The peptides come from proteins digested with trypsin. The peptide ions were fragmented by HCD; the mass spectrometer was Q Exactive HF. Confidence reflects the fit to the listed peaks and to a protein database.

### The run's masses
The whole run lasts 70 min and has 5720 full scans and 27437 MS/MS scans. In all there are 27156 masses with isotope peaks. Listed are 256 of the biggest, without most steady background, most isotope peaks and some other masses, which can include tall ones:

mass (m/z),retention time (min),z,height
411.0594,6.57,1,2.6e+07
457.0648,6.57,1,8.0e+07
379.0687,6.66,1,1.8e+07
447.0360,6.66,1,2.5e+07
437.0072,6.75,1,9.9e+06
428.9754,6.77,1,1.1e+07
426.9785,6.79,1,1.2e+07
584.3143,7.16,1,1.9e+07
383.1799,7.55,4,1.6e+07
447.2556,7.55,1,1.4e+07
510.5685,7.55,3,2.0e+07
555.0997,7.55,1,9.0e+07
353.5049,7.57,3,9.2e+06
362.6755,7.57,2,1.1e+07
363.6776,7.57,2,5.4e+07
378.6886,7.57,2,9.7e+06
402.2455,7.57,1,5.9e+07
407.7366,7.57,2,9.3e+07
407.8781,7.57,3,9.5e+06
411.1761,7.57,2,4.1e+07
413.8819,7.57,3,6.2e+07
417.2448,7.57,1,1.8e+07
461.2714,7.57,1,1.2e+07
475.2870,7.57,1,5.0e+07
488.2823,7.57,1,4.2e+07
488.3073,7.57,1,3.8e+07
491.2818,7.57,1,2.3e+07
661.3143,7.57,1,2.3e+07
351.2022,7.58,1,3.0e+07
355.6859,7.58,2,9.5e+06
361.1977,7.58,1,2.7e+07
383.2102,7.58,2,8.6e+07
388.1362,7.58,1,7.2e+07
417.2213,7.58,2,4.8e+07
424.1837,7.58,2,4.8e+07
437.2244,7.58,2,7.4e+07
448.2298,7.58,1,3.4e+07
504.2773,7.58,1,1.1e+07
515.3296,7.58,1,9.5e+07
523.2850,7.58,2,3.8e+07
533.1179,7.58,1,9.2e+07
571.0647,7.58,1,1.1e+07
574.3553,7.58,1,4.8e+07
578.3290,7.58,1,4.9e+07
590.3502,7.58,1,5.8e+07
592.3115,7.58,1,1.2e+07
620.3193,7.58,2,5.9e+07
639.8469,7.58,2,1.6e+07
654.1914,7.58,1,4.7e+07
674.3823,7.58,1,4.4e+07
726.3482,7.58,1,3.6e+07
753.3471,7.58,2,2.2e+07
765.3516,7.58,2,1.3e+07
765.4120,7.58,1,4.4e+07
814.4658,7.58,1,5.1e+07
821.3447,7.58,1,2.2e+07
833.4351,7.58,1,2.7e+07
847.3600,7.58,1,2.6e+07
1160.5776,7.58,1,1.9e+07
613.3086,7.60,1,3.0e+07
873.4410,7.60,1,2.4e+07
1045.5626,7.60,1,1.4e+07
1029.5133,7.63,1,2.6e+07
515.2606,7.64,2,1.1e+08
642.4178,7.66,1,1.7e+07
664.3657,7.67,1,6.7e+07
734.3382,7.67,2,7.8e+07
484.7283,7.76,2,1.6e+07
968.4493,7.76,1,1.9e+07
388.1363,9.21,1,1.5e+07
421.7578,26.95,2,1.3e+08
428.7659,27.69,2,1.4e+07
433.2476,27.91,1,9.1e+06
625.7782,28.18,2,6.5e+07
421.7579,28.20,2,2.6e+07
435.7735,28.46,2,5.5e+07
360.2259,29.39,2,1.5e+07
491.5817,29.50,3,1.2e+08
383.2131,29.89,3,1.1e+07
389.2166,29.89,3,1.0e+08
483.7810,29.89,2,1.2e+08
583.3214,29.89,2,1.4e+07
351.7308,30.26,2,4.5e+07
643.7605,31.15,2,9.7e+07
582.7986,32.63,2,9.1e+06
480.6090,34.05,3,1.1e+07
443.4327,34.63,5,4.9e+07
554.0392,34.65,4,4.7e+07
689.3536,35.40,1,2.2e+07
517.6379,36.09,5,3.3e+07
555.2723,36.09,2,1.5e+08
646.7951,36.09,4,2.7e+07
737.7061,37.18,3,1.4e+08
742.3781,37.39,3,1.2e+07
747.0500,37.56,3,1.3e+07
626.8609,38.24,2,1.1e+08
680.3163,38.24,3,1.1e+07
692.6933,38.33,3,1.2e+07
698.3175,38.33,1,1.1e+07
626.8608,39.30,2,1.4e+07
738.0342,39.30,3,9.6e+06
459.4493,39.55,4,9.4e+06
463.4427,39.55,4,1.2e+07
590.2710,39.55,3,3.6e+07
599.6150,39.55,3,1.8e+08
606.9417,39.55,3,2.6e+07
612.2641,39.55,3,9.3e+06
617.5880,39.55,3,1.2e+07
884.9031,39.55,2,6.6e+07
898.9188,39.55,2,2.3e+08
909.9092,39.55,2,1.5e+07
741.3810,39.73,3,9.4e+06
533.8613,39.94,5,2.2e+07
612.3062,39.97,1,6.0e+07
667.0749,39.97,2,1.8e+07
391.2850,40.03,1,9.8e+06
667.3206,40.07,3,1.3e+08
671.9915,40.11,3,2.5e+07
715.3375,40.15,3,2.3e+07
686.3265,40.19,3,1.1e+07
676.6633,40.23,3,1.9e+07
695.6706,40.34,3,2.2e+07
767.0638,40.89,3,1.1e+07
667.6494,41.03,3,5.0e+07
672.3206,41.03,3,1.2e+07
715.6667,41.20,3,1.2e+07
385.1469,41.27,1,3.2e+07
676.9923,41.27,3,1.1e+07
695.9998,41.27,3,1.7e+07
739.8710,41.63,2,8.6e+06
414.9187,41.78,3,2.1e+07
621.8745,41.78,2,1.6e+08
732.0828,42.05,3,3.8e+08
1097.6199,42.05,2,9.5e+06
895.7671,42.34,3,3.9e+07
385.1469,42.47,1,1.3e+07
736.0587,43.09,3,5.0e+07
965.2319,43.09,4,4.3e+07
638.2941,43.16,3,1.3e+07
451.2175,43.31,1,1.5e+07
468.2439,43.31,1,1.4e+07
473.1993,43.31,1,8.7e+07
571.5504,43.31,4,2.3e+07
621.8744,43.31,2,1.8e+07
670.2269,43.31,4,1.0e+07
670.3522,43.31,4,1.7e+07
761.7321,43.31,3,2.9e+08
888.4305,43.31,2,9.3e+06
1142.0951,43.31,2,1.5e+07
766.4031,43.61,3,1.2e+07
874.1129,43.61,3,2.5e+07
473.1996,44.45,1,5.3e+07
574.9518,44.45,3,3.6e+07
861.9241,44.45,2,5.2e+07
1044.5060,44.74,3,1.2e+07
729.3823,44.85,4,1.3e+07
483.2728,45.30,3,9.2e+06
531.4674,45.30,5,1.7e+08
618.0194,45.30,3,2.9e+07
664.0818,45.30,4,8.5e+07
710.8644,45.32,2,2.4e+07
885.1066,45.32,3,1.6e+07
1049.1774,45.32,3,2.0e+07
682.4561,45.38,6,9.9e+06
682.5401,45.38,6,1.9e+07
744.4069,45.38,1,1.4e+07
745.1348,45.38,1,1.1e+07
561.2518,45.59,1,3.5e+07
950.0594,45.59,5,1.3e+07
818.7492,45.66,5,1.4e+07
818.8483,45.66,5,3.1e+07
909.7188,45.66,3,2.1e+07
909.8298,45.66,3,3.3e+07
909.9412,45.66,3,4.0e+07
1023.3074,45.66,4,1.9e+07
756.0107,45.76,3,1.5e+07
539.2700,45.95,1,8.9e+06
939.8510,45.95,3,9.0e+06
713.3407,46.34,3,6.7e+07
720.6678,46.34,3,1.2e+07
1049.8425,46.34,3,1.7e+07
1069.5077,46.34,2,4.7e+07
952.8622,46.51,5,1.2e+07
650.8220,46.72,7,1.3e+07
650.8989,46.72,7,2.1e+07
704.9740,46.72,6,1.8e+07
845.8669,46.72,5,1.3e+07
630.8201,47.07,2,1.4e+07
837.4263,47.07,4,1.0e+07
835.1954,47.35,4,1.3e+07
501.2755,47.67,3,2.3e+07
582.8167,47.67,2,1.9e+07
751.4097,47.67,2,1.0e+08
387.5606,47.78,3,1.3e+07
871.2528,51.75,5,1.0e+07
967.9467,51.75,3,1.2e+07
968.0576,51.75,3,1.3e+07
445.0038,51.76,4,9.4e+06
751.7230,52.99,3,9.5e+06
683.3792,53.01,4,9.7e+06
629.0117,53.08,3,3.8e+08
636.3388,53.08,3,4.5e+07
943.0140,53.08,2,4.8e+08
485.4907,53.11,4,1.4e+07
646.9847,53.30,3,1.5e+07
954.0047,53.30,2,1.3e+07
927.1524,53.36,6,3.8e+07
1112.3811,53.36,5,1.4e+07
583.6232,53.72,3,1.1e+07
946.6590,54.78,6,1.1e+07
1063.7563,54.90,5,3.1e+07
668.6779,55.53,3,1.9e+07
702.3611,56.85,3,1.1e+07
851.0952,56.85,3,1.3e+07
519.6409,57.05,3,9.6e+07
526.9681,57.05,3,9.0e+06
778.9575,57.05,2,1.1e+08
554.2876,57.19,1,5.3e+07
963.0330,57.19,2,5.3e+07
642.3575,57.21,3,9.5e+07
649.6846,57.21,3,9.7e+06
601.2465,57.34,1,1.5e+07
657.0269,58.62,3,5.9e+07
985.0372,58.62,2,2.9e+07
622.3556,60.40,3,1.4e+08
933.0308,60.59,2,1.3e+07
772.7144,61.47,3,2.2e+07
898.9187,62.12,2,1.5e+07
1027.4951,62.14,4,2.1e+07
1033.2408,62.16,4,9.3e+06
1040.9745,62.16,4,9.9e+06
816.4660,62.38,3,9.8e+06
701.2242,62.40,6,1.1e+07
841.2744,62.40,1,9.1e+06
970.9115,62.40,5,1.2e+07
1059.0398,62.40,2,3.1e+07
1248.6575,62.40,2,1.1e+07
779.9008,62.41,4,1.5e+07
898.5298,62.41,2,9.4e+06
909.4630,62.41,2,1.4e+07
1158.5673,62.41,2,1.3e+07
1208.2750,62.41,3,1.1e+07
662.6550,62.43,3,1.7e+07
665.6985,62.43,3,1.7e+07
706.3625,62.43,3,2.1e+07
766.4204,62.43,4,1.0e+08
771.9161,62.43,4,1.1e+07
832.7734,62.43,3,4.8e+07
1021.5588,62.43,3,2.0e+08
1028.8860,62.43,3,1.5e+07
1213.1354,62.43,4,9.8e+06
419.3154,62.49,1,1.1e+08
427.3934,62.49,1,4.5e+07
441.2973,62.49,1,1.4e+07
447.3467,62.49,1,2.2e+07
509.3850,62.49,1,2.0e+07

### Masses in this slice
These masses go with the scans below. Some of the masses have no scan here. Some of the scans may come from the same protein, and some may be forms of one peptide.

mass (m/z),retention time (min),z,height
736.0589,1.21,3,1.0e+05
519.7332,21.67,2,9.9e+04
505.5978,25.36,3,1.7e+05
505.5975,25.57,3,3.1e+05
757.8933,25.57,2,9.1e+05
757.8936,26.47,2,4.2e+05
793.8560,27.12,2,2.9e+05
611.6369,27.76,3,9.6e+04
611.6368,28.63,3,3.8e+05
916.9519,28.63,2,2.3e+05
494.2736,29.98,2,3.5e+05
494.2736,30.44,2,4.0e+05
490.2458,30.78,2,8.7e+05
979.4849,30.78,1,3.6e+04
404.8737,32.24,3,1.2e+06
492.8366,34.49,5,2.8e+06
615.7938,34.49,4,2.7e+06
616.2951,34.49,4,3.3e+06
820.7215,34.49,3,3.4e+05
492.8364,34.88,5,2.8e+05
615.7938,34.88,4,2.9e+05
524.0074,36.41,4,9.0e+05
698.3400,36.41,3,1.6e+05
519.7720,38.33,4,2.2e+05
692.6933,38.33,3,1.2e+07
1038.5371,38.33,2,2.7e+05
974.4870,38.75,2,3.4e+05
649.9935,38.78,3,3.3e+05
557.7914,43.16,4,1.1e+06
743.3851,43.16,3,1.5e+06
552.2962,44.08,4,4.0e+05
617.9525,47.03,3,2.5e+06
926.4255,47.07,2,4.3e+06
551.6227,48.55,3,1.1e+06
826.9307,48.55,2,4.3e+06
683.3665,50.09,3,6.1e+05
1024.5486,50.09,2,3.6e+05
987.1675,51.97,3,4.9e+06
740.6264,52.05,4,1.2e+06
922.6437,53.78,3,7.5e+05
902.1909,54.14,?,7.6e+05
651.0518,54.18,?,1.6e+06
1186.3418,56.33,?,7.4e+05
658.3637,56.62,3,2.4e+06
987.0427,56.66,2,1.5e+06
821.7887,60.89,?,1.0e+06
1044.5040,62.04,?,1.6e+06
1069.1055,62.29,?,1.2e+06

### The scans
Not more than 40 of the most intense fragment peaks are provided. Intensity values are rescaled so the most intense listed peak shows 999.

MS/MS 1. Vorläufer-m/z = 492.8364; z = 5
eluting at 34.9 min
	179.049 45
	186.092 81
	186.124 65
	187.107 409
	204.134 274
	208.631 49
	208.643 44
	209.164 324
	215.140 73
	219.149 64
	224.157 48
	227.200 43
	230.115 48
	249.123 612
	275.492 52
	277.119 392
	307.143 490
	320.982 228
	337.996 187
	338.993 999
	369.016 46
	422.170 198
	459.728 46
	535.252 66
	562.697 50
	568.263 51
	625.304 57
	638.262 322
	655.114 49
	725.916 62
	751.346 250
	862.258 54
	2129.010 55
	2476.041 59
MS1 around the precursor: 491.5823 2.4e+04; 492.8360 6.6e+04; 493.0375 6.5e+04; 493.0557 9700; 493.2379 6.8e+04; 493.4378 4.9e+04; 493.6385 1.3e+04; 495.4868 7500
Peak assignments:
186.124  y2-H2O
187.107  b2
204.134  y2
307.143  y3
422.170  y4
535.252  y5
638.262  y6
751.346  y7
Likeliest peptide: SVFELTQQHHHDHLICLDCGK, 0.90

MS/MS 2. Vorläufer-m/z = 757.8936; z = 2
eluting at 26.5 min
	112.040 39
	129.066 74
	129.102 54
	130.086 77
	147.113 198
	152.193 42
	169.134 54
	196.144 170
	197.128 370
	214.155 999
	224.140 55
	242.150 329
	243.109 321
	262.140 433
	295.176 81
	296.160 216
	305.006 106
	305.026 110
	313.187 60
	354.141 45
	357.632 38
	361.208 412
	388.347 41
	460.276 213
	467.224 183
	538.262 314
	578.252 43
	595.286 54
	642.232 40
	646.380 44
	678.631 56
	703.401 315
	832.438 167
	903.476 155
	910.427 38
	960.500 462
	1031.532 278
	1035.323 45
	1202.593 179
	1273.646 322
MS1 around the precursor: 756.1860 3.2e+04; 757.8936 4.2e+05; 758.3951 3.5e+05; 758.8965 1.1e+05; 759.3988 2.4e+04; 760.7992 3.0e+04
Peak assignments:
129.066  int. AG
129.102  y1-H2O
130.086  y1-NH3
147.113  y1
214.155  a2
224.140  b2-H2O
242.150  b2
243.109  int. AGN
262.140  y2
295.176  b3-H2O
296.160  b3-NH3
313.187  b3
361.208  y3
460.276  y4
467.224  b5-NH3
538.262  b6-NH3
595.286  b7-NH3
646.380  y6
703.401  y7
832.438  y8
903.476  y9
960.500  y10
1031.532  y11
1202.593  y13
1273.646  y14
Likeliest peptide: QIAGNAGAEGSVVVDK, 0.99

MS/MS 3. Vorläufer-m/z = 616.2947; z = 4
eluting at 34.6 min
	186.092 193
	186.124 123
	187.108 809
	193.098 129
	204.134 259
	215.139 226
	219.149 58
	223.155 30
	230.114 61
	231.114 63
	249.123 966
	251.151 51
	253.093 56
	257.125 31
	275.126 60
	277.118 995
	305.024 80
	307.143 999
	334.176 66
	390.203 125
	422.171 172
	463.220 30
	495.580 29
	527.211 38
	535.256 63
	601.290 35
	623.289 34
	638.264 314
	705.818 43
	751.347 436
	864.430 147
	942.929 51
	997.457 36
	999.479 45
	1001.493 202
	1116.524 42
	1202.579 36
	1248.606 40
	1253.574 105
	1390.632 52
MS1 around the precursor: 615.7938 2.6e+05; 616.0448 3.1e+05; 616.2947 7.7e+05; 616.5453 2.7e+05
Peak assignments:
186.124  y2-H2O
187.108  b2
204.134  y2
215.139  int. LT
223.155  int. HL-CO
230.114  int. TQ
249.123  int. FE-CO
251.151  int. HL
253.093  int. HD
257.125  int. QQ
275.126  int. HH
277.118  int. FE
307.143  y3
334.176  b3
390.203  int. FEL
422.171  y4
463.220  b4
527.211  int. HHHD
535.256  y5
638.264  y6
751.347  y7
864.430  y8
942.929  y16^2
999.479  y17^2
1001.493  y9
1116.524  y10
1253.574  y11
1390.632  y12
Likeliest peptide: SVFELTQQHHHDHLICLDCGK as its M+2 isotope, 0.99

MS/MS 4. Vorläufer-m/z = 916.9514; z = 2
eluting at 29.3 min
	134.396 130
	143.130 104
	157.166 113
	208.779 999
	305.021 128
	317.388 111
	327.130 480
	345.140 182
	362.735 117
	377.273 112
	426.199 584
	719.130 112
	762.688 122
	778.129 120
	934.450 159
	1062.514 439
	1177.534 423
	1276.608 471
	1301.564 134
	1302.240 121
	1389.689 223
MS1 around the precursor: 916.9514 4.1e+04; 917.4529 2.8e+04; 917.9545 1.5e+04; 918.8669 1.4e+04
Peak assignments:
327.130  b3-H2O
345.140  b3
426.199  b4-H2O
934.450  y9
1062.514  y11
1177.534  y12
1276.608  y13
1389.689  y14
Likeliest peptide: ENTVIVDGAGTEASVNTR, 0.90

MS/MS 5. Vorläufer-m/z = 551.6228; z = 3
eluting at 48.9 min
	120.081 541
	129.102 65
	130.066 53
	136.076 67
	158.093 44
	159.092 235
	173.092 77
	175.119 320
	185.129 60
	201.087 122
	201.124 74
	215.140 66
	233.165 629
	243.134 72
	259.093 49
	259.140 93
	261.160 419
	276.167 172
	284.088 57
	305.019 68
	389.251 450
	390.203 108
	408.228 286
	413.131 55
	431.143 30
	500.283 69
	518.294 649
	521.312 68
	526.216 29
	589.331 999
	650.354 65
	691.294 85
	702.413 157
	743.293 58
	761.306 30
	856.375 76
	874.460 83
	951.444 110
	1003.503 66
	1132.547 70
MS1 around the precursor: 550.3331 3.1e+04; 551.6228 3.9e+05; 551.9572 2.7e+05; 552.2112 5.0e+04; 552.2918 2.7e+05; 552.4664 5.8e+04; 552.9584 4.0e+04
Peak assignments:
120.081  Imm-F
158.093  y1-NH3
173.092  int. AE-CO
175.119  y1
185.129  int. IA
201.087  int. AE
215.140  int. IT
233.165  a2
243.134  int. LE
259.093  int. EE
259.140  y2-NH3
261.160  b2
276.167  y2
389.251  y3
390.203  int. FLE
408.228  b3
431.143  int. EEGD
500.283  y4-H2O
518.294  y4
521.312  b4
589.331  y5
650.354  b5
702.413  y6
874.460  y8
951.444  b8
1003.503  y9
1132.547  y10
Likeliest peptide: FIFLEEGDIAEITR, 0.99

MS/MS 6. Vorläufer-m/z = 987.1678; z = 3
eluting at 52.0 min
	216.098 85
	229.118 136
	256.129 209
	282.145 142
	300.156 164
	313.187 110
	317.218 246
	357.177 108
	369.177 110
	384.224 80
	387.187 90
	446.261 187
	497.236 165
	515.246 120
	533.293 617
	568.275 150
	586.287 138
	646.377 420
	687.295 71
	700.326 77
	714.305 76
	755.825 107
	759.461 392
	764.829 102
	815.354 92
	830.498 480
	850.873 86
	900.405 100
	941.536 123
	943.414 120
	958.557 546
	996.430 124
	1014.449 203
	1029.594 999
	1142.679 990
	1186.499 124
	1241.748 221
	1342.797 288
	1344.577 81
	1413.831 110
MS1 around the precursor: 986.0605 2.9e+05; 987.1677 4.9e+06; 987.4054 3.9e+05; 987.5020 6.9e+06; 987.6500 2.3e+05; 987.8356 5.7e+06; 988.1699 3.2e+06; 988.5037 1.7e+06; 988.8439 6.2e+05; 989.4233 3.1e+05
Peak assignments:
216.098  int. SQ
229.118  b2
282.145  b3-H2O
300.156  b3
313.187  int. LAQ
317.218  y3
369.177  b4-H2O
384.224  int. LAQA
387.187  b4
446.261  y4
497.236  b5-H2O
515.246  b5
533.293  y5
568.275  b6-H2O
586.287  b6
646.377  y6
700.326  b7
759.461  y7
815.354  b8
830.498  y8
941.536  y9-NH3
943.414  b9
958.557  y9
996.430  b10-H2O
1014.449  b10
1029.594  y10
1142.679  y11
1186.499  b12
1241.748  y12
1342.797  y13
1344.577  b14
1413.831  y14
Likeliest peptide: EVASQANDQAGDGTTTATVLAQAIISEGLK, 0.99

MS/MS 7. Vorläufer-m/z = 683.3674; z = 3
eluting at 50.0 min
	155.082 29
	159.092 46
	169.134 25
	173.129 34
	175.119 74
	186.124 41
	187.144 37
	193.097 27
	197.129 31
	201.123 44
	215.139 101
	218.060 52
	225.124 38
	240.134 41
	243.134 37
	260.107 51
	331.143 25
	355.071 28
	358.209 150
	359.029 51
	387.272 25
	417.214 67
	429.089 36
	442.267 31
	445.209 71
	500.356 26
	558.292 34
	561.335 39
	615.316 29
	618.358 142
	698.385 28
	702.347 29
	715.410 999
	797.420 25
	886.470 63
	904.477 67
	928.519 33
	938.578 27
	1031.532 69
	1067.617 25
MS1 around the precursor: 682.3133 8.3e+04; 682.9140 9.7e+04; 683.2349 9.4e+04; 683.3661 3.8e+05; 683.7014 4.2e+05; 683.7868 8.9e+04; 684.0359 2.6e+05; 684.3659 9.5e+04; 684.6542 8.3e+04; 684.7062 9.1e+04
Peak assignments:
155.082  int. PG
169.134  int. VP-CO
173.129  int. SL-CO
175.119  y1
197.129  int. VP
201.123  int. SL
215.139  a2
218.060  int. CN
225.124  b2-H2O
243.134  b2
331.143  int. ICN
358.209  y7^2
387.272  y3
445.209  b4-H2O
558.292  b5-H2O
561.335  y5
615.316  b6-H2O
618.358  y6
698.385  y7-NH3
702.347  b7-H2O
715.410  y7
886.470  b9-H2O
904.477  b9
928.519  y9
1031.532  y10
Likeliest peptide: ELGYLGSLAICNVPGSSLVR, 0.90

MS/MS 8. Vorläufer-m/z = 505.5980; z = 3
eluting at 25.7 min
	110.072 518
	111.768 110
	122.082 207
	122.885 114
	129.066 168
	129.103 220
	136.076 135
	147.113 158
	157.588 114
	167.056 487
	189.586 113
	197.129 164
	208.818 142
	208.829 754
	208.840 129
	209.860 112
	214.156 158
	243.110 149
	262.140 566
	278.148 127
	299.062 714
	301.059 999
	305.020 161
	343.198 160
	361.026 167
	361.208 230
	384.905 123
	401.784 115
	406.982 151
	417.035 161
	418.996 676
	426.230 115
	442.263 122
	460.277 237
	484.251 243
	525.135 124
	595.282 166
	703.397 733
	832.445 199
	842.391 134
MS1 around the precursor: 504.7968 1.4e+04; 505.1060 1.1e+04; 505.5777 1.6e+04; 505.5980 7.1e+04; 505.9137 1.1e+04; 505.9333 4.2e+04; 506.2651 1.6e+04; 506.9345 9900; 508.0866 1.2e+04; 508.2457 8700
The same neutral mass as scan 2, in a different charge state. The peaks in common include that scan's y1, y2, y3, y4, y7 and y8.
Peak assignments:
129.103  y1-H2O
147.113  y1
214.156  a2
243.110  int. AGN
262.140  y2
343.198  y3-H2O
361.208  y3
442.263  y4-H2O
460.277  y4
484.251  b5
595.282  b7-NH3
703.397  y7
832.445  y8
Likeliest peptide: QIAGNAGAEGSVVVDK, 0.90

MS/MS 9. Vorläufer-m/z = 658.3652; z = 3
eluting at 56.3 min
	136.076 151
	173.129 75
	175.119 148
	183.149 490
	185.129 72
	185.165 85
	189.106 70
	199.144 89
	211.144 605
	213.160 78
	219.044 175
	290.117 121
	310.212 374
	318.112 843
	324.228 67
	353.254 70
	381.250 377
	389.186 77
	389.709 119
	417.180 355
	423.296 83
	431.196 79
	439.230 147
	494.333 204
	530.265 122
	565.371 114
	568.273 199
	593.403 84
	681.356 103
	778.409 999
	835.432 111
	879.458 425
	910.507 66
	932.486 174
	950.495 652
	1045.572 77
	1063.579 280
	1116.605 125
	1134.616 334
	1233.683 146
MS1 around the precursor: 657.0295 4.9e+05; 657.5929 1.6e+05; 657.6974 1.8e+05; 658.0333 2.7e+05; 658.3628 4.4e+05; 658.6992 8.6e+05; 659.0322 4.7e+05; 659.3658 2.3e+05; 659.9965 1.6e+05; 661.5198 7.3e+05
Peak assignments:
136.076  Imm-Y
175.119  y1
183.149  int. LP-CO
185.129  int. AI
185.165  int. VL-CO
199.144  int. VV
211.144  int. LP
213.160  int. VL
219.044  b2
290.117  a3
310.212  int. VLP
318.112  b3
324.228  int. LPL
381.250  int. PLVA
389.186  a4
389.709  y6^2
417.180  b4
423.296  int. VLPL
439.230  y3
494.333  int. PLVAI
530.265  b5
565.371  int. PLVAIA
568.273  y4
681.356  y5
778.409  y6
879.458  y7
910.507  b9
932.486  y8-H2O
950.495  y8
1045.572  y9-H2O
1063.579  y9
1116.605  y10-H2O
1134.616  y10
1233.683  y11
Likeliest peptide: CDVVLPLVAIATPIEYTR, 0.99

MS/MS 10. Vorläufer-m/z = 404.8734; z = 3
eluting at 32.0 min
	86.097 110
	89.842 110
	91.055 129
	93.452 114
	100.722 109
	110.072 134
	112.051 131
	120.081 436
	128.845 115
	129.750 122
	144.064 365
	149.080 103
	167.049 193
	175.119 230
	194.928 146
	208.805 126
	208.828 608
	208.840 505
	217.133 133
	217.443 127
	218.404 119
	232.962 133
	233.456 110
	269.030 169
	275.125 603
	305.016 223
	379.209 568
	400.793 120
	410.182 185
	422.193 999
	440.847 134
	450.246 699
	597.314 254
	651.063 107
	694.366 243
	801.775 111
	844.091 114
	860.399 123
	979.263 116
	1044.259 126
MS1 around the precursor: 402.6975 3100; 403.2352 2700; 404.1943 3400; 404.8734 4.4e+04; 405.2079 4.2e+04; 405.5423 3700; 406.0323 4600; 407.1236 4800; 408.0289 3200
Peak assignments:
110.072  Imm-H
120.081  Imm-F
175.119  y1
275.125  b2
379.209  y3
422.193  b3
450.246  y4
597.314  y5
694.366  y6
Likeliest peptide: HHFPPFAGFR, 0.99

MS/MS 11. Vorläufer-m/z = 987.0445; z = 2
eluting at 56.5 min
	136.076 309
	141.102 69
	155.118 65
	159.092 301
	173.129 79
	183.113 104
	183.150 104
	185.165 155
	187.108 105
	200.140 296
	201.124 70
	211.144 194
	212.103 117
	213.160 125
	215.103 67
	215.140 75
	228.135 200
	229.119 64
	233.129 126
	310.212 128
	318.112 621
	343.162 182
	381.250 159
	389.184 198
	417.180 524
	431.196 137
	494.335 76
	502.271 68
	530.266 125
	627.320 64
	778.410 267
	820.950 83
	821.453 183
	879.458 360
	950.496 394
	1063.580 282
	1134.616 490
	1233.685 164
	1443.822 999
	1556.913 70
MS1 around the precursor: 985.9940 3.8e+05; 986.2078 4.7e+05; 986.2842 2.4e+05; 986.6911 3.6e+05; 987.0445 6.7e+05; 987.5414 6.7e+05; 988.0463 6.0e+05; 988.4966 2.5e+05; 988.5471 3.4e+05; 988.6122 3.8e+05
The same neutral mass as scan 9, in a different charge state and at about the same time. Shared peaks include scan 9's b4, b5, y6, y7, y8, y9, y10 and y11.
Peak assignments:
136.076  Imm-Y
183.150  int. LP-CO
185.165  int. VL-CO
187.108  int. DV-CO
211.144  int. LP
213.160  int. VL
215.103  int. DV
310.212  int. VLP
318.112  b3
381.250  int. PLVA
389.184  a4
417.180  b4
494.335  int. PLVAI
502.271  a5
530.266  b5
627.320  b6
778.410  y6
821.453  b8-H2O
879.458  y7
950.496  y8
1063.580  y9
1134.616  y10
1233.685  y11
1443.822  y13
1556.913  y14
Likeliest peptide: CDVVLPLVAIATPIEYTR, 0.99

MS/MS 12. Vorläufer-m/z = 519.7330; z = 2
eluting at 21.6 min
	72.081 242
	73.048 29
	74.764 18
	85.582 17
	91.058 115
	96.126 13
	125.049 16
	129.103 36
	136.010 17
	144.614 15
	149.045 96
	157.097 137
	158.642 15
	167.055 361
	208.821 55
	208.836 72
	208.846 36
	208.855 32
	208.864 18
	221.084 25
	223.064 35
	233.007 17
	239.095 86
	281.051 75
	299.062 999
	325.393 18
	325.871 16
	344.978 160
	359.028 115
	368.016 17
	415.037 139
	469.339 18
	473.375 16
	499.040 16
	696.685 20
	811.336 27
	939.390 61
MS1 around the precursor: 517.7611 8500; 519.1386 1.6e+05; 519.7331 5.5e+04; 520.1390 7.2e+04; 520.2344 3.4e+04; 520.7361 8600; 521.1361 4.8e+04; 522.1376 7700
Peak assignments:
72.081  Imm-V
129.103  a2
157.097  b2
811.336  y7
939.390  y9
Likeliest peptide: VGAGSEMEMK, 0.90

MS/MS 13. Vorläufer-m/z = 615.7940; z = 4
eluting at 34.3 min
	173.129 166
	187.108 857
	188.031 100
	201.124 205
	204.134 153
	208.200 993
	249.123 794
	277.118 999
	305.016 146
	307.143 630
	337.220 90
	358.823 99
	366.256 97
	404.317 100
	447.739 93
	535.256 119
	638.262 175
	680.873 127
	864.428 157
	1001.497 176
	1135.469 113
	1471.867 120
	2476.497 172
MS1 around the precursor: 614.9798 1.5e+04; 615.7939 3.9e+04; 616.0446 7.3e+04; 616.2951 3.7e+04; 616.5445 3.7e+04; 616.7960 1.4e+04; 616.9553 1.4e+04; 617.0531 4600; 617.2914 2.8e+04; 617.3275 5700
Same neutral mass as scan 1, in a different charge state. Shared peaks include that scan's b2, y2, y3, y5 and y6.
Peak assignments:
187.108  b2
204.134  y2
307.143  y3
535.256  y5
638.262  y6
864.428  y8
1001.497  y9
Likeliest peptide: SVFELTQQHHHDHLICLDCGK, 0.90

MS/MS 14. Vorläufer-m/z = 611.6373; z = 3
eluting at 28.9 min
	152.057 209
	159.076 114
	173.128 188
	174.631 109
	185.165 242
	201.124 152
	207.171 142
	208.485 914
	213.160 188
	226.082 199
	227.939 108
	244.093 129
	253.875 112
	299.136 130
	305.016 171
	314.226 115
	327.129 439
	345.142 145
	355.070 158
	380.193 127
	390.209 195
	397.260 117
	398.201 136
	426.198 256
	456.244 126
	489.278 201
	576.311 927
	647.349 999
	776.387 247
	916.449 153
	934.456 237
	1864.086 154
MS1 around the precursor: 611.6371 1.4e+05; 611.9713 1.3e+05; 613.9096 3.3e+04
Peak assignments:
159.076  int. GT
173.128  int. TV-CO
185.165  int. VI-CO
201.124  int. TV
213.160  int. VI
226.082  b2-H2O
244.093  b2
327.129  b3-H2O
345.142  b3
390.209  y3
426.198  b4-H2O
489.278  y4
576.311  y5
647.349  y6
776.387  y7
916.449  y9-H2O
934.456  y9
Likeliest peptide: ENTVIVDGAGTEASVNTR, 0.90

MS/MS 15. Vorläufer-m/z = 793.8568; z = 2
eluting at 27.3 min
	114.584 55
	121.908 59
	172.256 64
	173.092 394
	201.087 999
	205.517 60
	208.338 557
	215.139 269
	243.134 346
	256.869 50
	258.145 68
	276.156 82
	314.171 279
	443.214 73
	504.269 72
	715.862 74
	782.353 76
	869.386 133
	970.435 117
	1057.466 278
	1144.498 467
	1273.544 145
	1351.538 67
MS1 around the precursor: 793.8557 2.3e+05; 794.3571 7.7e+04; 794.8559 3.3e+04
Peak assignments:
173.092  a2
201.087  b2
215.139  int. EI-CO
243.134  int. EI
258.145  y2-H2O
276.156  y2
314.171  b3
443.214  b4
504.269  y4
782.353  y6
869.386  y7
970.435  y8
1057.466  y9
1144.498  y10
1273.544  y11
Likeliest peptide: AEIESSTSDYDIEK, 0.99

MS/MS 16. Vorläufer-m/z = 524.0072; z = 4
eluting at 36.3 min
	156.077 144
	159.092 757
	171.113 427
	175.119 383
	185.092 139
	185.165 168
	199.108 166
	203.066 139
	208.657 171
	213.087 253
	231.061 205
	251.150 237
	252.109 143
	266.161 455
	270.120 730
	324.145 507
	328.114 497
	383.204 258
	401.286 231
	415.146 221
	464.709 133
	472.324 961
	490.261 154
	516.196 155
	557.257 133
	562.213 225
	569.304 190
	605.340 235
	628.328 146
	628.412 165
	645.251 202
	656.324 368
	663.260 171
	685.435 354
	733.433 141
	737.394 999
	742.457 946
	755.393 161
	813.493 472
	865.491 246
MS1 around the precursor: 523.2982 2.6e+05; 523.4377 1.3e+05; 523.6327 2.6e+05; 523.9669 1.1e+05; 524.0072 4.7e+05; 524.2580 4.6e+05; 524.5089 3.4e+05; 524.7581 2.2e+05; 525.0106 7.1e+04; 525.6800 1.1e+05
Peak assignments:
159.092  Imm-W
171.113  a2
199.108  b2
252.109  y2-H2O
270.120  y2
328.114  int. PDD
383.204  y3
415.146  int. PDDS
516.196  b5
562.213  int. PDDSF
569.304  y5
605.340  int. PASVLH
645.251  b6-H2O
663.260  b6
737.394  y7
865.491  y8
Likeliest peptide: TPDDSFLEWHKPASVLHN, 0.90

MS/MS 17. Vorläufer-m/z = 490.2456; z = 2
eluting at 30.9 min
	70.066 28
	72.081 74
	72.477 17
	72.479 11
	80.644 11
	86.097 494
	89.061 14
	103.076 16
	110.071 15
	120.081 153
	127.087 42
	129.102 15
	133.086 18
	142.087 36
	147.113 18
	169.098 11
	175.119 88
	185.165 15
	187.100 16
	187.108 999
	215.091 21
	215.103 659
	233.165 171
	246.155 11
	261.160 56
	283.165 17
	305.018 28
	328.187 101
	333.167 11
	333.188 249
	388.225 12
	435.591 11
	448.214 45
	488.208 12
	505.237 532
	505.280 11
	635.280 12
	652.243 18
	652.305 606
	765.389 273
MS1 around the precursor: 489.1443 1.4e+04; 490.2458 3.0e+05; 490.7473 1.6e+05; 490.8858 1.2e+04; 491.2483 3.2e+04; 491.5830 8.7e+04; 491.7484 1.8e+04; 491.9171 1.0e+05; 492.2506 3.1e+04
Peak assignments:
72.081  Imm-V
86.097  Imm-L/I
120.081  Imm-F
175.119  y1
187.108  a2
215.103  b2
233.165  int. LF-CO
246.155  y2
261.160  int. LF
328.187  b3
333.188  y3
448.214  y4
488.208  y5-NH3
505.237  y5
635.280  y6-NH3
652.305  y6
765.389  y7
Likeliest peptide: DVLFGDSAR, 0.99

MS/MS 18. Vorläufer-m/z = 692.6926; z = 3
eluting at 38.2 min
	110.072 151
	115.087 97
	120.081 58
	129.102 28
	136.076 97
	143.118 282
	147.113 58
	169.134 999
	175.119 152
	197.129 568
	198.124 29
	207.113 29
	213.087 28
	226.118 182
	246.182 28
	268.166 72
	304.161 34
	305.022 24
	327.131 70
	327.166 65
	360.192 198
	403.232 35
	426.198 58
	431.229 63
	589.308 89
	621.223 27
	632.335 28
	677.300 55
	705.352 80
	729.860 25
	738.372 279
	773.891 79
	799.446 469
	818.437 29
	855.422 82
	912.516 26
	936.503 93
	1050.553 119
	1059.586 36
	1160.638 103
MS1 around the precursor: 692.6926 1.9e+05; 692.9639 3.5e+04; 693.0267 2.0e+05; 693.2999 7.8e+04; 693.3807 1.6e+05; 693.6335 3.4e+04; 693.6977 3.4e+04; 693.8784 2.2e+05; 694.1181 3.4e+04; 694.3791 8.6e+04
Peak assignments:
110.072  Imm-H
136.076  Imm-Y
143.118  a2
169.134  int. PV-CO
175.119  y1
197.129  int. PV
213.087  int. PD
268.166  b3
304.161  y2
327.131  int. PDN
360.192  int. PVY
403.232  y3
426.198  int. PDNV
431.229  int. PVYA
589.308  y4
632.335  y10^2
677.300  int. PDNVNH
729.860  y12-NH3^2
738.372  y12^2
773.891  y13^2
799.446  y6
855.422  y14^2
936.503  y7
1050.553  y8
Likeliest peptide: GIPVYAPDNVNHPLWVER, 0.99

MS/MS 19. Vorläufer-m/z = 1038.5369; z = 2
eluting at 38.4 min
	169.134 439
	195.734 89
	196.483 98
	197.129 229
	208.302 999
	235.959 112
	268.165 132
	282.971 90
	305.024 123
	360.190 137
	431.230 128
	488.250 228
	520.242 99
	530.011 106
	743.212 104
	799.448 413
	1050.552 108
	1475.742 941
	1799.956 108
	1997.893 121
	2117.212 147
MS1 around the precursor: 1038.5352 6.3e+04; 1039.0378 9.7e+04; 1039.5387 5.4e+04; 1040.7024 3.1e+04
Same neutral mass as scan 18, at another charge and at about the same time. The peaks in common include scan 18's b3, y6 and y8.
Peak assignments:
268.165  b3
360.190  int. PVY
431.230  int. PVYA
799.448  y6
1050.552  y8
1475.742  y12
Likeliest peptide: GIPVYAPDNVNHPLWVER, 0.60 / anything else, 0.40

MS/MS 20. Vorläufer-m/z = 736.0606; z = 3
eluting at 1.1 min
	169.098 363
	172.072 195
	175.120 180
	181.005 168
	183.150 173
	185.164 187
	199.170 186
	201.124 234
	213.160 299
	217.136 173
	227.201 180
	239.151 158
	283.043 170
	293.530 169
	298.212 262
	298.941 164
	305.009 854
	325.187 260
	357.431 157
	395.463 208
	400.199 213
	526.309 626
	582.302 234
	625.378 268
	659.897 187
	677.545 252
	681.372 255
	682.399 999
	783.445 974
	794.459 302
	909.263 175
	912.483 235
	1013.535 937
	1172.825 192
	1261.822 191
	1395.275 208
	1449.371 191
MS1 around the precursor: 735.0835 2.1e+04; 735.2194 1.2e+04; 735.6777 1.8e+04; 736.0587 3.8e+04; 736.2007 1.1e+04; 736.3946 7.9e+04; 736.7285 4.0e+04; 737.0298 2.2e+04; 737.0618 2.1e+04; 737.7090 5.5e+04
Peak assignments:
169.098  b2
172.072  int. NG
175.120  y1
185.164  int. VL-CO
201.124  int. VT
213.160  int. VL
325.187  int. PLN
400.199  int. NWV
526.309  y4
582.302  b5
625.378  y5
681.372  b6
682.399  y6
783.445  y7
794.459  b7
912.483  y8
1013.535  y9
Likeliest peptide: APLNWVLVNGETETGVTLHR, 0.99

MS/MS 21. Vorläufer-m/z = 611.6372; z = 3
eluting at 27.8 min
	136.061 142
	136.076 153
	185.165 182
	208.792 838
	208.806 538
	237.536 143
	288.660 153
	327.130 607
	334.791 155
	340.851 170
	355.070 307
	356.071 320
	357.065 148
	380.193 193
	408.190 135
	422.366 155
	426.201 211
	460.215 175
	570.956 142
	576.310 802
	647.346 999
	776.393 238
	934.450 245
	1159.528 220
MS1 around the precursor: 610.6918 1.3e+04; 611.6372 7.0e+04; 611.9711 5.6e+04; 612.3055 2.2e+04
The same precursor as scan 14. Shared peaks include scan 14's y5, y6, y7 and y9.
Peak assignments:
288.660  y5^2
327.130  b3-H2O
426.201  b4-H2O
576.310  y5
647.346  y6
776.393  y7
934.450  y9
1159.528  y12-H2O
Likeliest peptide: ENTVIVDGAGTEASVNTR, 0.60 / anything else, 0.40

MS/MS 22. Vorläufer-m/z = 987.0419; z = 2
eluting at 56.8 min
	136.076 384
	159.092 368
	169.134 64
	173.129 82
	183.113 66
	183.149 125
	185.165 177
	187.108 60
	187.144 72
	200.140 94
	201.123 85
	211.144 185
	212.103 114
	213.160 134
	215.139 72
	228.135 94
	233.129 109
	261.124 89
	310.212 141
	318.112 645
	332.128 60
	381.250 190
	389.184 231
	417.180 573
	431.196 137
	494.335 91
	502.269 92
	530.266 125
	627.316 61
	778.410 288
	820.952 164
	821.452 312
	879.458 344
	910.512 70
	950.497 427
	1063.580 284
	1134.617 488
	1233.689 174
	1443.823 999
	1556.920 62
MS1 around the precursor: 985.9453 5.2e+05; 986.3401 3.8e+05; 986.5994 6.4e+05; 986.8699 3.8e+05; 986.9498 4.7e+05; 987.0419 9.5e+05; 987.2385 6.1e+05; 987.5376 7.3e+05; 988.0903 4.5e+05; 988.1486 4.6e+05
The same neutral mass as scan 9, in a different charge state and at about the same time. The peaks in common include scan 9's b5, b9, y6, y7, y8, y9, y10 and y11.
Peak assignments:
136.076  Imm-Y
183.149  int. LP-CO
185.165  int. VL-CO
211.144  int. LP
213.160  int. VL
310.212  int. VLP
318.112  b3
381.250  int. PLVA
389.184  a4
417.180  b4
494.335  int. PLVAI
502.269  a5
530.266  b5
627.316  b6
778.410  y6
879.458  y7
910.512  b9
950.497  y8
1063.580  y9
1134.617  y10
1233.689  y11
1443.823  y13
1556.920  y14
Likeliest peptide: CDVVLPLVAIATPIEYTR, 0.99

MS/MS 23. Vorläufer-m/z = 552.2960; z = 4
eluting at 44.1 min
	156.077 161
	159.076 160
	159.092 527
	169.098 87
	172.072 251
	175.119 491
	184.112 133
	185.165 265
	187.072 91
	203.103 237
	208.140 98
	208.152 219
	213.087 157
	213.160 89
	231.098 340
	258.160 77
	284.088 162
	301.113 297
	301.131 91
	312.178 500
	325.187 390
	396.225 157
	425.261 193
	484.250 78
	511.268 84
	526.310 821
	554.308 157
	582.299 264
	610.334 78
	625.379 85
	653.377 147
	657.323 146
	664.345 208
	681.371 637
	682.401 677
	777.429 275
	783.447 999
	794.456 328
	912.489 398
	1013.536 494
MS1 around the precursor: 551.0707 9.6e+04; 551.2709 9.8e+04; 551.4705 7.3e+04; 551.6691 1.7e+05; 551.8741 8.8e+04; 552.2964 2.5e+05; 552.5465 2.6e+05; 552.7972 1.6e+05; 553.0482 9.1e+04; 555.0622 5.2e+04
Same neutral mass as scan 20, in a different charge state, but 43 min later. Shared peaks include scan 20's b7, y1, y4, y5, y6, y7, y8 and y9.
Peak assignments:
159.076  int. TG
159.092  Imm-W
169.098  b2
172.072  int. NG
175.119  y1
185.165  int. VL-CO
187.072  int. GE
203.103  int. ET-CO
213.087  int. ET-H2O
213.160  int. VL
231.098  int. ET
301.113  int. NGE
301.131  int. NW
312.178  y2
325.187  int. PLN
396.225  b4
425.261  y3
511.268  int. PLNW
526.310  y4
554.308  a5
582.299  b5
610.334  int. PLNWV
625.379  y5
653.377  a6
657.323  y12^2
664.345  b6-NH3
681.371  b6
682.401  y6
777.429  b7-NH3
783.447  y7
794.456  b7
912.489  y8
1013.536  y9
Likeliest peptide: APLNWVLVNGETETGVTLHR, 0.99

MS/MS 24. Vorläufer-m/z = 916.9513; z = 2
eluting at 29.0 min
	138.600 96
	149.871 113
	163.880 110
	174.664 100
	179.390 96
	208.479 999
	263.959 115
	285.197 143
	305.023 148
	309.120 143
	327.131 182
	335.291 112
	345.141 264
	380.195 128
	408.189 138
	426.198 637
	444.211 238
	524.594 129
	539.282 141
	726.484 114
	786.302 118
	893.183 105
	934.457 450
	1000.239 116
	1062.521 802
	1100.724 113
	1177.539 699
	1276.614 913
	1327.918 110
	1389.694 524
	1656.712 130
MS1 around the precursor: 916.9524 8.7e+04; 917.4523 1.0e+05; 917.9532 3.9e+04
The same precursor as scan 4 and at about the same time. The peaks in common include that scan's b3, y9, y11, y12, y13 and y14.
Peak assignments:
327.131  b3-H2O
345.141  b3
426.198  b4-H2O
444.211  b4
539.282  b5-H2O
934.457  y9
1062.521  y11
1177.539  y12
1276.614  y13
1389.694  y14
Likeliest peptide: ENTVIVDGAGTEASVNTR, 0.90

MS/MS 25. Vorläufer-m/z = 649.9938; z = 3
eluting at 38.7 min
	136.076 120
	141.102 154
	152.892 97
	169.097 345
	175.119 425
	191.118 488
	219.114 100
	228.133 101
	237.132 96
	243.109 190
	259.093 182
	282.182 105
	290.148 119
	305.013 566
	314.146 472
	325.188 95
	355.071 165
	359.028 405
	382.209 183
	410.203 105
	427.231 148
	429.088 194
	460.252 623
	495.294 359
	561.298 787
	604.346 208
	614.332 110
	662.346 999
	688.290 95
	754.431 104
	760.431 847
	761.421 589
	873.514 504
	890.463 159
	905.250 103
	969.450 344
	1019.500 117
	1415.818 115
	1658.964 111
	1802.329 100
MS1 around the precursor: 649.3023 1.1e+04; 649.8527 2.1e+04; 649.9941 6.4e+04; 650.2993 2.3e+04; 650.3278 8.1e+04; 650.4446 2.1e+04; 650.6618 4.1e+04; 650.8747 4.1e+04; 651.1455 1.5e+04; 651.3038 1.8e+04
Peak assignments:
141.102  int. AP-CO
169.097  int. AP
175.119  y1
191.118  a2
219.114  b2
228.133  int. LN
259.093  int. EE
282.182  int. PAL
290.148  y2
460.252  y4
495.294  int. PALNV
561.298  y5
614.332  b6
662.346  y6
761.421  y7
890.463  y8
1019.500  y9
Likeliest peptide: FAPALNVSEEEVTTGLDR, 0.99

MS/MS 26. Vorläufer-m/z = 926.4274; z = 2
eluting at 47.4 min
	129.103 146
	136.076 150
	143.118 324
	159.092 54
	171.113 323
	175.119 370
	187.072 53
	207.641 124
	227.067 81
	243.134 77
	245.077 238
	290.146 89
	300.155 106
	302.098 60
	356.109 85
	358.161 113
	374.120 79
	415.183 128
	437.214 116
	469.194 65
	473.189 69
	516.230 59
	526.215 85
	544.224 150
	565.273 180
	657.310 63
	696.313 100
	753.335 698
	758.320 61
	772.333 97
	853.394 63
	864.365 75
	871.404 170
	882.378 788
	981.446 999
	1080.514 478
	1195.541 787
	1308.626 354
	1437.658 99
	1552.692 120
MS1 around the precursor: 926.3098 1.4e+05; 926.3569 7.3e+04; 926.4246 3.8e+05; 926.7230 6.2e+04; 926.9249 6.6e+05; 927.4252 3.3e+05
Peak assignments:
143.118  a2
171.113  b2
175.119  y1
187.072  int. EG
227.067  int. ED-H2O
243.134  int. LE
245.077  int. ED
290.146  y2
300.155  b3
356.109  int. EDE-H2O
358.161  int. LED
374.120  int. EDE
415.183  b4
437.214  y3
473.189  int. DELD
516.230  a5
526.215  b5-H2O
544.224  b5
565.273  y4
657.310  b6
696.313  y5
753.335  y6
772.333  b7
853.394  b8-H2O
864.365  y7-H2O
871.404  b8
882.378  y7
981.446  y8
1080.514  y9
1195.541  y10
1308.626  y11
1437.658  y12
1552.692  y13
Likeliest peptide: GLEDELDVVEGMQFDR, 0.99

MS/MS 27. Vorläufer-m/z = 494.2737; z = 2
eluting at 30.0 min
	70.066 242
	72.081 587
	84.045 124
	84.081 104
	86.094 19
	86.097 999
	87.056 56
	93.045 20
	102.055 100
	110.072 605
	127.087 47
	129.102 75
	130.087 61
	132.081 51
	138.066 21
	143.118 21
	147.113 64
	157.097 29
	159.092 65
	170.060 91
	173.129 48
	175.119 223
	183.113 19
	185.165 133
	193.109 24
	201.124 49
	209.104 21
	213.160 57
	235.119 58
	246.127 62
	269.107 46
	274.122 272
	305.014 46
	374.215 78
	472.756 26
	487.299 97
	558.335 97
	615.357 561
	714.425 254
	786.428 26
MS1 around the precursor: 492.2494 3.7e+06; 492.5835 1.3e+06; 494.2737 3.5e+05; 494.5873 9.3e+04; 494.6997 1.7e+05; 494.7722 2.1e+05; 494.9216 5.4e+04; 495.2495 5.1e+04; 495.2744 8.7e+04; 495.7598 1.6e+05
Peak assignments:
72.081  Imm-V
84.045  Imm-Q-NH3
86.097  Imm-L/I
129.102  int. VG-CO
157.097  int. VG
175.119  y1
185.165  int. IV-CO
213.160  int. IV
246.127  a3
274.122  b3
374.215  y3
487.299  y4
558.335  y5
615.357  y6
714.425  y7
Likeliest peptide: CGIVGAIAQR, 0.99

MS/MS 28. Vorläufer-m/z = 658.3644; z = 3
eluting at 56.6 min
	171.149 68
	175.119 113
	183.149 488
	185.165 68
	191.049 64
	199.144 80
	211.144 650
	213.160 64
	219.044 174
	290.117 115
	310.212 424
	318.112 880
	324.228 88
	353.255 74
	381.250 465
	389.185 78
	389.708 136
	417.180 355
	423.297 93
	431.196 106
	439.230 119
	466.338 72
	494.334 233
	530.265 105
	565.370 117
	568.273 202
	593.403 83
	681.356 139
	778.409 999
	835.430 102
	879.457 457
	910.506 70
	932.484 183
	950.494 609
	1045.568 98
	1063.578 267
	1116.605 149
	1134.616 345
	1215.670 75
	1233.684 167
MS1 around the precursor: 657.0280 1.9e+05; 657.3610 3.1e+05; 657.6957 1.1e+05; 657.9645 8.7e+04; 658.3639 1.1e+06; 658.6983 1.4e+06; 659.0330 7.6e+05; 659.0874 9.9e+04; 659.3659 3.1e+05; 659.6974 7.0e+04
Same neutral mass as scan 22, in a different charge state and at about the same time. Shared peaks include that scan's b5, b9, y6, y7, y8, y9, y10 and y11.
Peak assignments:
171.149  int. VV-CO
175.119  y1
183.149  int. LP-CO
185.165  int. VL-CO
191.049  a2
199.144  int. VV
211.144  int. LP
213.160  int. VL
219.044  b2
290.117  a3
310.212  int. VLP
318.112  b3
324.228  int. LPL
381.250  int. PLVA
389.185  a4
389.708  y6^2
417.180  b4
423.297  int. VLPL
439.230  y3
494.334  int. PLVAI
530.265  b5
565.370  int. PLVAIA
568.273  y4
681.356  y5
778.409  y6
879.457  y7
910.506  b9
932.484  y8-H2O
950.494  y8
1045.568  y9-H2O
1063.578  y9
1116.605  y10-H2O
1134.616  y10
1215.670  y11-H2O
1233.684  y11
Likeliest peptide: CDVVLPLVAIATPIEYTR, 0.99

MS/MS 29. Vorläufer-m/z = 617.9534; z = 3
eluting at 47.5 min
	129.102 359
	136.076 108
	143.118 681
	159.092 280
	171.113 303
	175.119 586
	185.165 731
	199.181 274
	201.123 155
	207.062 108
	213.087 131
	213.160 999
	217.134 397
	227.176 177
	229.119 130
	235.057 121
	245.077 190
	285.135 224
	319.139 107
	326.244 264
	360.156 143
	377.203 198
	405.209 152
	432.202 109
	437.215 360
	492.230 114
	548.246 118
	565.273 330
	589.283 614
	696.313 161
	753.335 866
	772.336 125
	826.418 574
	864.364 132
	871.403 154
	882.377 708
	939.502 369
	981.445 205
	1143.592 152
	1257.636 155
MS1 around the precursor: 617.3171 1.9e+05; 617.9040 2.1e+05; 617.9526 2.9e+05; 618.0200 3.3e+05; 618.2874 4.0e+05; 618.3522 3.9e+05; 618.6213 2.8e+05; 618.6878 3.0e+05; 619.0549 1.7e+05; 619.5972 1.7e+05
Same neutral mass as scan 26, in a different charge state and at about the same time. Shared peaks include scan 26's b8, y1, y3, y4, y5, y6, y7 and y8.
Peak assignments:
143.118  a2
171.113  b2
175.119  y1
437.215  y3
548.246  y4-NH3
565.273  y4
696.313  y5
753.335  y6
772.336  b7
864.364  y7-H2O
871.403  b8
882.377  y7
981.445  y8
Likeliest peptide: GLEDELDVVEGMQFDR, 0.99
Likely interfering peptide: VLILGVNGFIGNHLTER (3+, m/z 618.02): b2 213.160, b3 326.244, y3 405.209, y7 826.418, y8 939.502, y10 1143.592, y11 1257.636

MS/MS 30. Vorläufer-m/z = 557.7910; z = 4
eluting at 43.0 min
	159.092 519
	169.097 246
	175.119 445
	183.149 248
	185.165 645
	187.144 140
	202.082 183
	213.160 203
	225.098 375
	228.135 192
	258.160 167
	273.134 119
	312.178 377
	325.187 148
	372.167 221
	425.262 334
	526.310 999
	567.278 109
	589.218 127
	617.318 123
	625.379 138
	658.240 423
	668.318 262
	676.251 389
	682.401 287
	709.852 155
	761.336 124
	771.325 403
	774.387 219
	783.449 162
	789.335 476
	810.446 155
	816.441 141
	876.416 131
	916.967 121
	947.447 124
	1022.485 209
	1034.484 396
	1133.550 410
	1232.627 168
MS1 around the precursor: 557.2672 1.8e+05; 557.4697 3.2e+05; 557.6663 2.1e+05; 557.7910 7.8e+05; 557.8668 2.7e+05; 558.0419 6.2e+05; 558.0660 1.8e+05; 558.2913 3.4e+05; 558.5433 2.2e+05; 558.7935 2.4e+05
Against scan 20, this peptide measures about 21.97 Da heavier. Recurring here: scan 20's b2, y1, y4, y5, y6 and y7.
Peak assignments:
159.092  Imm-W
169.097  b2
175.119  y1
312.178  y2
325.187  int. PLN
425.262  y3
526.310  y4
625.379  y5
668.318  y12^2
682.401  y6
774.387  y14^2
783.449  y7
916.967  y16^2
Likeliest peptide: APLNWVLVNGETETGVTLHR + a sodium ion in place of a proton (+21.982 Da) (site open), 0.90

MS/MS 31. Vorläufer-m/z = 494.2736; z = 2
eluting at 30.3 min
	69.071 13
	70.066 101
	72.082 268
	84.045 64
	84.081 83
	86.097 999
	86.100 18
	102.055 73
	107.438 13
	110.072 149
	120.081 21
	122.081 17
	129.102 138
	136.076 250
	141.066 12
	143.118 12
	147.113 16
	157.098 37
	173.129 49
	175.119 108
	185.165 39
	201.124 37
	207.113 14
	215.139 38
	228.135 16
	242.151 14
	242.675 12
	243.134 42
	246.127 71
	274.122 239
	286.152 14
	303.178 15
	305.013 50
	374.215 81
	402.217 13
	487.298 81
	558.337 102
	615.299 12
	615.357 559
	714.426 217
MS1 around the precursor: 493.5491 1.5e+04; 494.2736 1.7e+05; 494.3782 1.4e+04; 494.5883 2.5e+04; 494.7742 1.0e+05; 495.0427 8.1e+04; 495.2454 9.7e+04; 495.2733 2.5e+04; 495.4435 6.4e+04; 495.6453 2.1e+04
The same precursor as scan 27 and at about the same time. Shared peaks include that scan's b3, y1, y3, y4, y5, y6 and y7.
Peak assignments:
72.082  Imm-V
84.045  Imm-Q-NH3
86.097  Imm-L/I
129.102  int. VG-CO
157.098  int. VG
175.119  y1
228.135  int. VGA
242.151  int. GAI
246.127  a3
274.122  b3
286.152  y2-NH3
303.178  y2
374.215  y3
487.298  y4
558.337  y5
615.357  y6
714.426  y7
Likeliest peptide: CGIVGAIAQR, 0.99

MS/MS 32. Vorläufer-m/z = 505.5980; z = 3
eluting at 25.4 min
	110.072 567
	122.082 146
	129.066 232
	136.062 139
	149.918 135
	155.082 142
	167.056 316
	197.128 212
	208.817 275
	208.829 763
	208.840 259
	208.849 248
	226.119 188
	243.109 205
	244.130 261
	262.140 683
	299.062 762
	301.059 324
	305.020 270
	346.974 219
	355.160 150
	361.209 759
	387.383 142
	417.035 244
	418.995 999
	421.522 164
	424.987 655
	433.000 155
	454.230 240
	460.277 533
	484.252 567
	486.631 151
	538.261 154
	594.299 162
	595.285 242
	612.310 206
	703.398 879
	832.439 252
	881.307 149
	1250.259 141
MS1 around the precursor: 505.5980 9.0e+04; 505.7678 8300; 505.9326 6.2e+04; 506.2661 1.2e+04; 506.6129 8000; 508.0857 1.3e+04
The same precursor as scan 8 and at about the same time. Shared peaks include scan 8's b5, y2, y3, y4, y7 and y8.
Peak assignments:
243.109  int. AGN
244.130  y2-H2O
262.140  y2
361.209  y3
460.277  y4
484.252  b5
538.261  b6-NH3
594.299  b7-H2O
595.285  b7-NH3
612.310  b7
703.398  y7
832.439  y8
Likeliest peptide: QIAGNAGAEGSVVVDK, 0.90

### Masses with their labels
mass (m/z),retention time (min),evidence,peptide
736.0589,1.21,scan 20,APLNWVLVNGETETGVTLHR
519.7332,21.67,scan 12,VGAGSEMEMK
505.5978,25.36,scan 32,QIAGNAGAEGSVVVDK
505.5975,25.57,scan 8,QIAGNAGAEGSVVVDK
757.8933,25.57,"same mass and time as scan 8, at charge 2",QIAGNAGAEGSVVVDK
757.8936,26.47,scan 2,QIAGNAGAEGSVVVDK
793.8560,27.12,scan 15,AEIESSTSDYDIEK
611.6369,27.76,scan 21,ENTVIVDGAGTEASVNTR (uncertain)
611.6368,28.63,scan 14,ENTVIVDGAGTEASVNTR
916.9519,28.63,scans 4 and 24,ENTVIVDGAGTEASVNTR
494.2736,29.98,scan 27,CGIVGAIAQR
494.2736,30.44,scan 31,CGIVGAIAQR
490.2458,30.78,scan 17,DVLFGDSAR
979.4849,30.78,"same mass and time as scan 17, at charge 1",DVLFGDSAR
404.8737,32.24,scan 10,HHFPPFAGFR
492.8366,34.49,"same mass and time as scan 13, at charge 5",SVFELTQQHHHDHLICLDCGK
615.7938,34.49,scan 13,SVFELTQQHHHDHLICLDCGK
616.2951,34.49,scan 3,SVFELTQQHHHDHLICLDCGK as its M+2 isotope
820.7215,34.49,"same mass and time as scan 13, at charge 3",SVFELTQQHHHDHLICLDCGK
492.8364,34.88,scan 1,SVFELTQQHHHDHLICLDCGK
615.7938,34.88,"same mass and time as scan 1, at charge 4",SVFELTQQHHHDHLICLDCGK
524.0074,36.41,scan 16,TPDDSFLEWHKPASVLHN
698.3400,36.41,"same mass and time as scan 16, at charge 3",TPDDSFLEWHKPASVLHN
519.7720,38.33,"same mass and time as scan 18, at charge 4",GIPVYAPDNVNHPLWVER
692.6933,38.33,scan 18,GIPVYAPDNVNHPLWVER
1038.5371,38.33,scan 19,GIPVYAPDNVNHPLWVER (uncertain)
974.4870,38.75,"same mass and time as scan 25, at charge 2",FAPALNVSEEEVTTGLDR
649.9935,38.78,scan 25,FAPALNVSEEEVTTGLDR
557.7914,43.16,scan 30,"APLNWVLVNGETETGVTLHR and a sodium ion in place of a proton (+21.982 Da), position not fixed by the fragments"
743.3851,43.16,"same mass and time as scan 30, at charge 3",APLNWVLVNGETETGVTLHR with a sodium ion in place of a proton (+21.982 Da) (unlocalised)
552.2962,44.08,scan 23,APLNWVLVNGETETGVTLHR
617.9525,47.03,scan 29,GLEDELDVVEGMQFDR
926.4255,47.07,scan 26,GLEDELDVVEGMQFDR
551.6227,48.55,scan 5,FIFLEEGDIAEITR
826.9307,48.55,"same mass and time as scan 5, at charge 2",FIFLEEGDIAEITR
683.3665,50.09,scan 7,ELGYLGSLAICNVPGSSLVR
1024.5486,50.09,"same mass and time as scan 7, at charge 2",ELGYLGSLAICNVPGSSLVR
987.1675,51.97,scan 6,EVASQANDQAGDGTTTATVLAQAIISEGLK
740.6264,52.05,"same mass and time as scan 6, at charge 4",EVASQANDQAGDGTTTATVLAQAIISEGLK
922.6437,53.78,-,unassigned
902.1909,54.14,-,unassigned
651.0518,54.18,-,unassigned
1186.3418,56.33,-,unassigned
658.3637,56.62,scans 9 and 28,CDVVLPLVAIATPIEYTR
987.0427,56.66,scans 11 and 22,CDVVLPLVAIATPIEYTR
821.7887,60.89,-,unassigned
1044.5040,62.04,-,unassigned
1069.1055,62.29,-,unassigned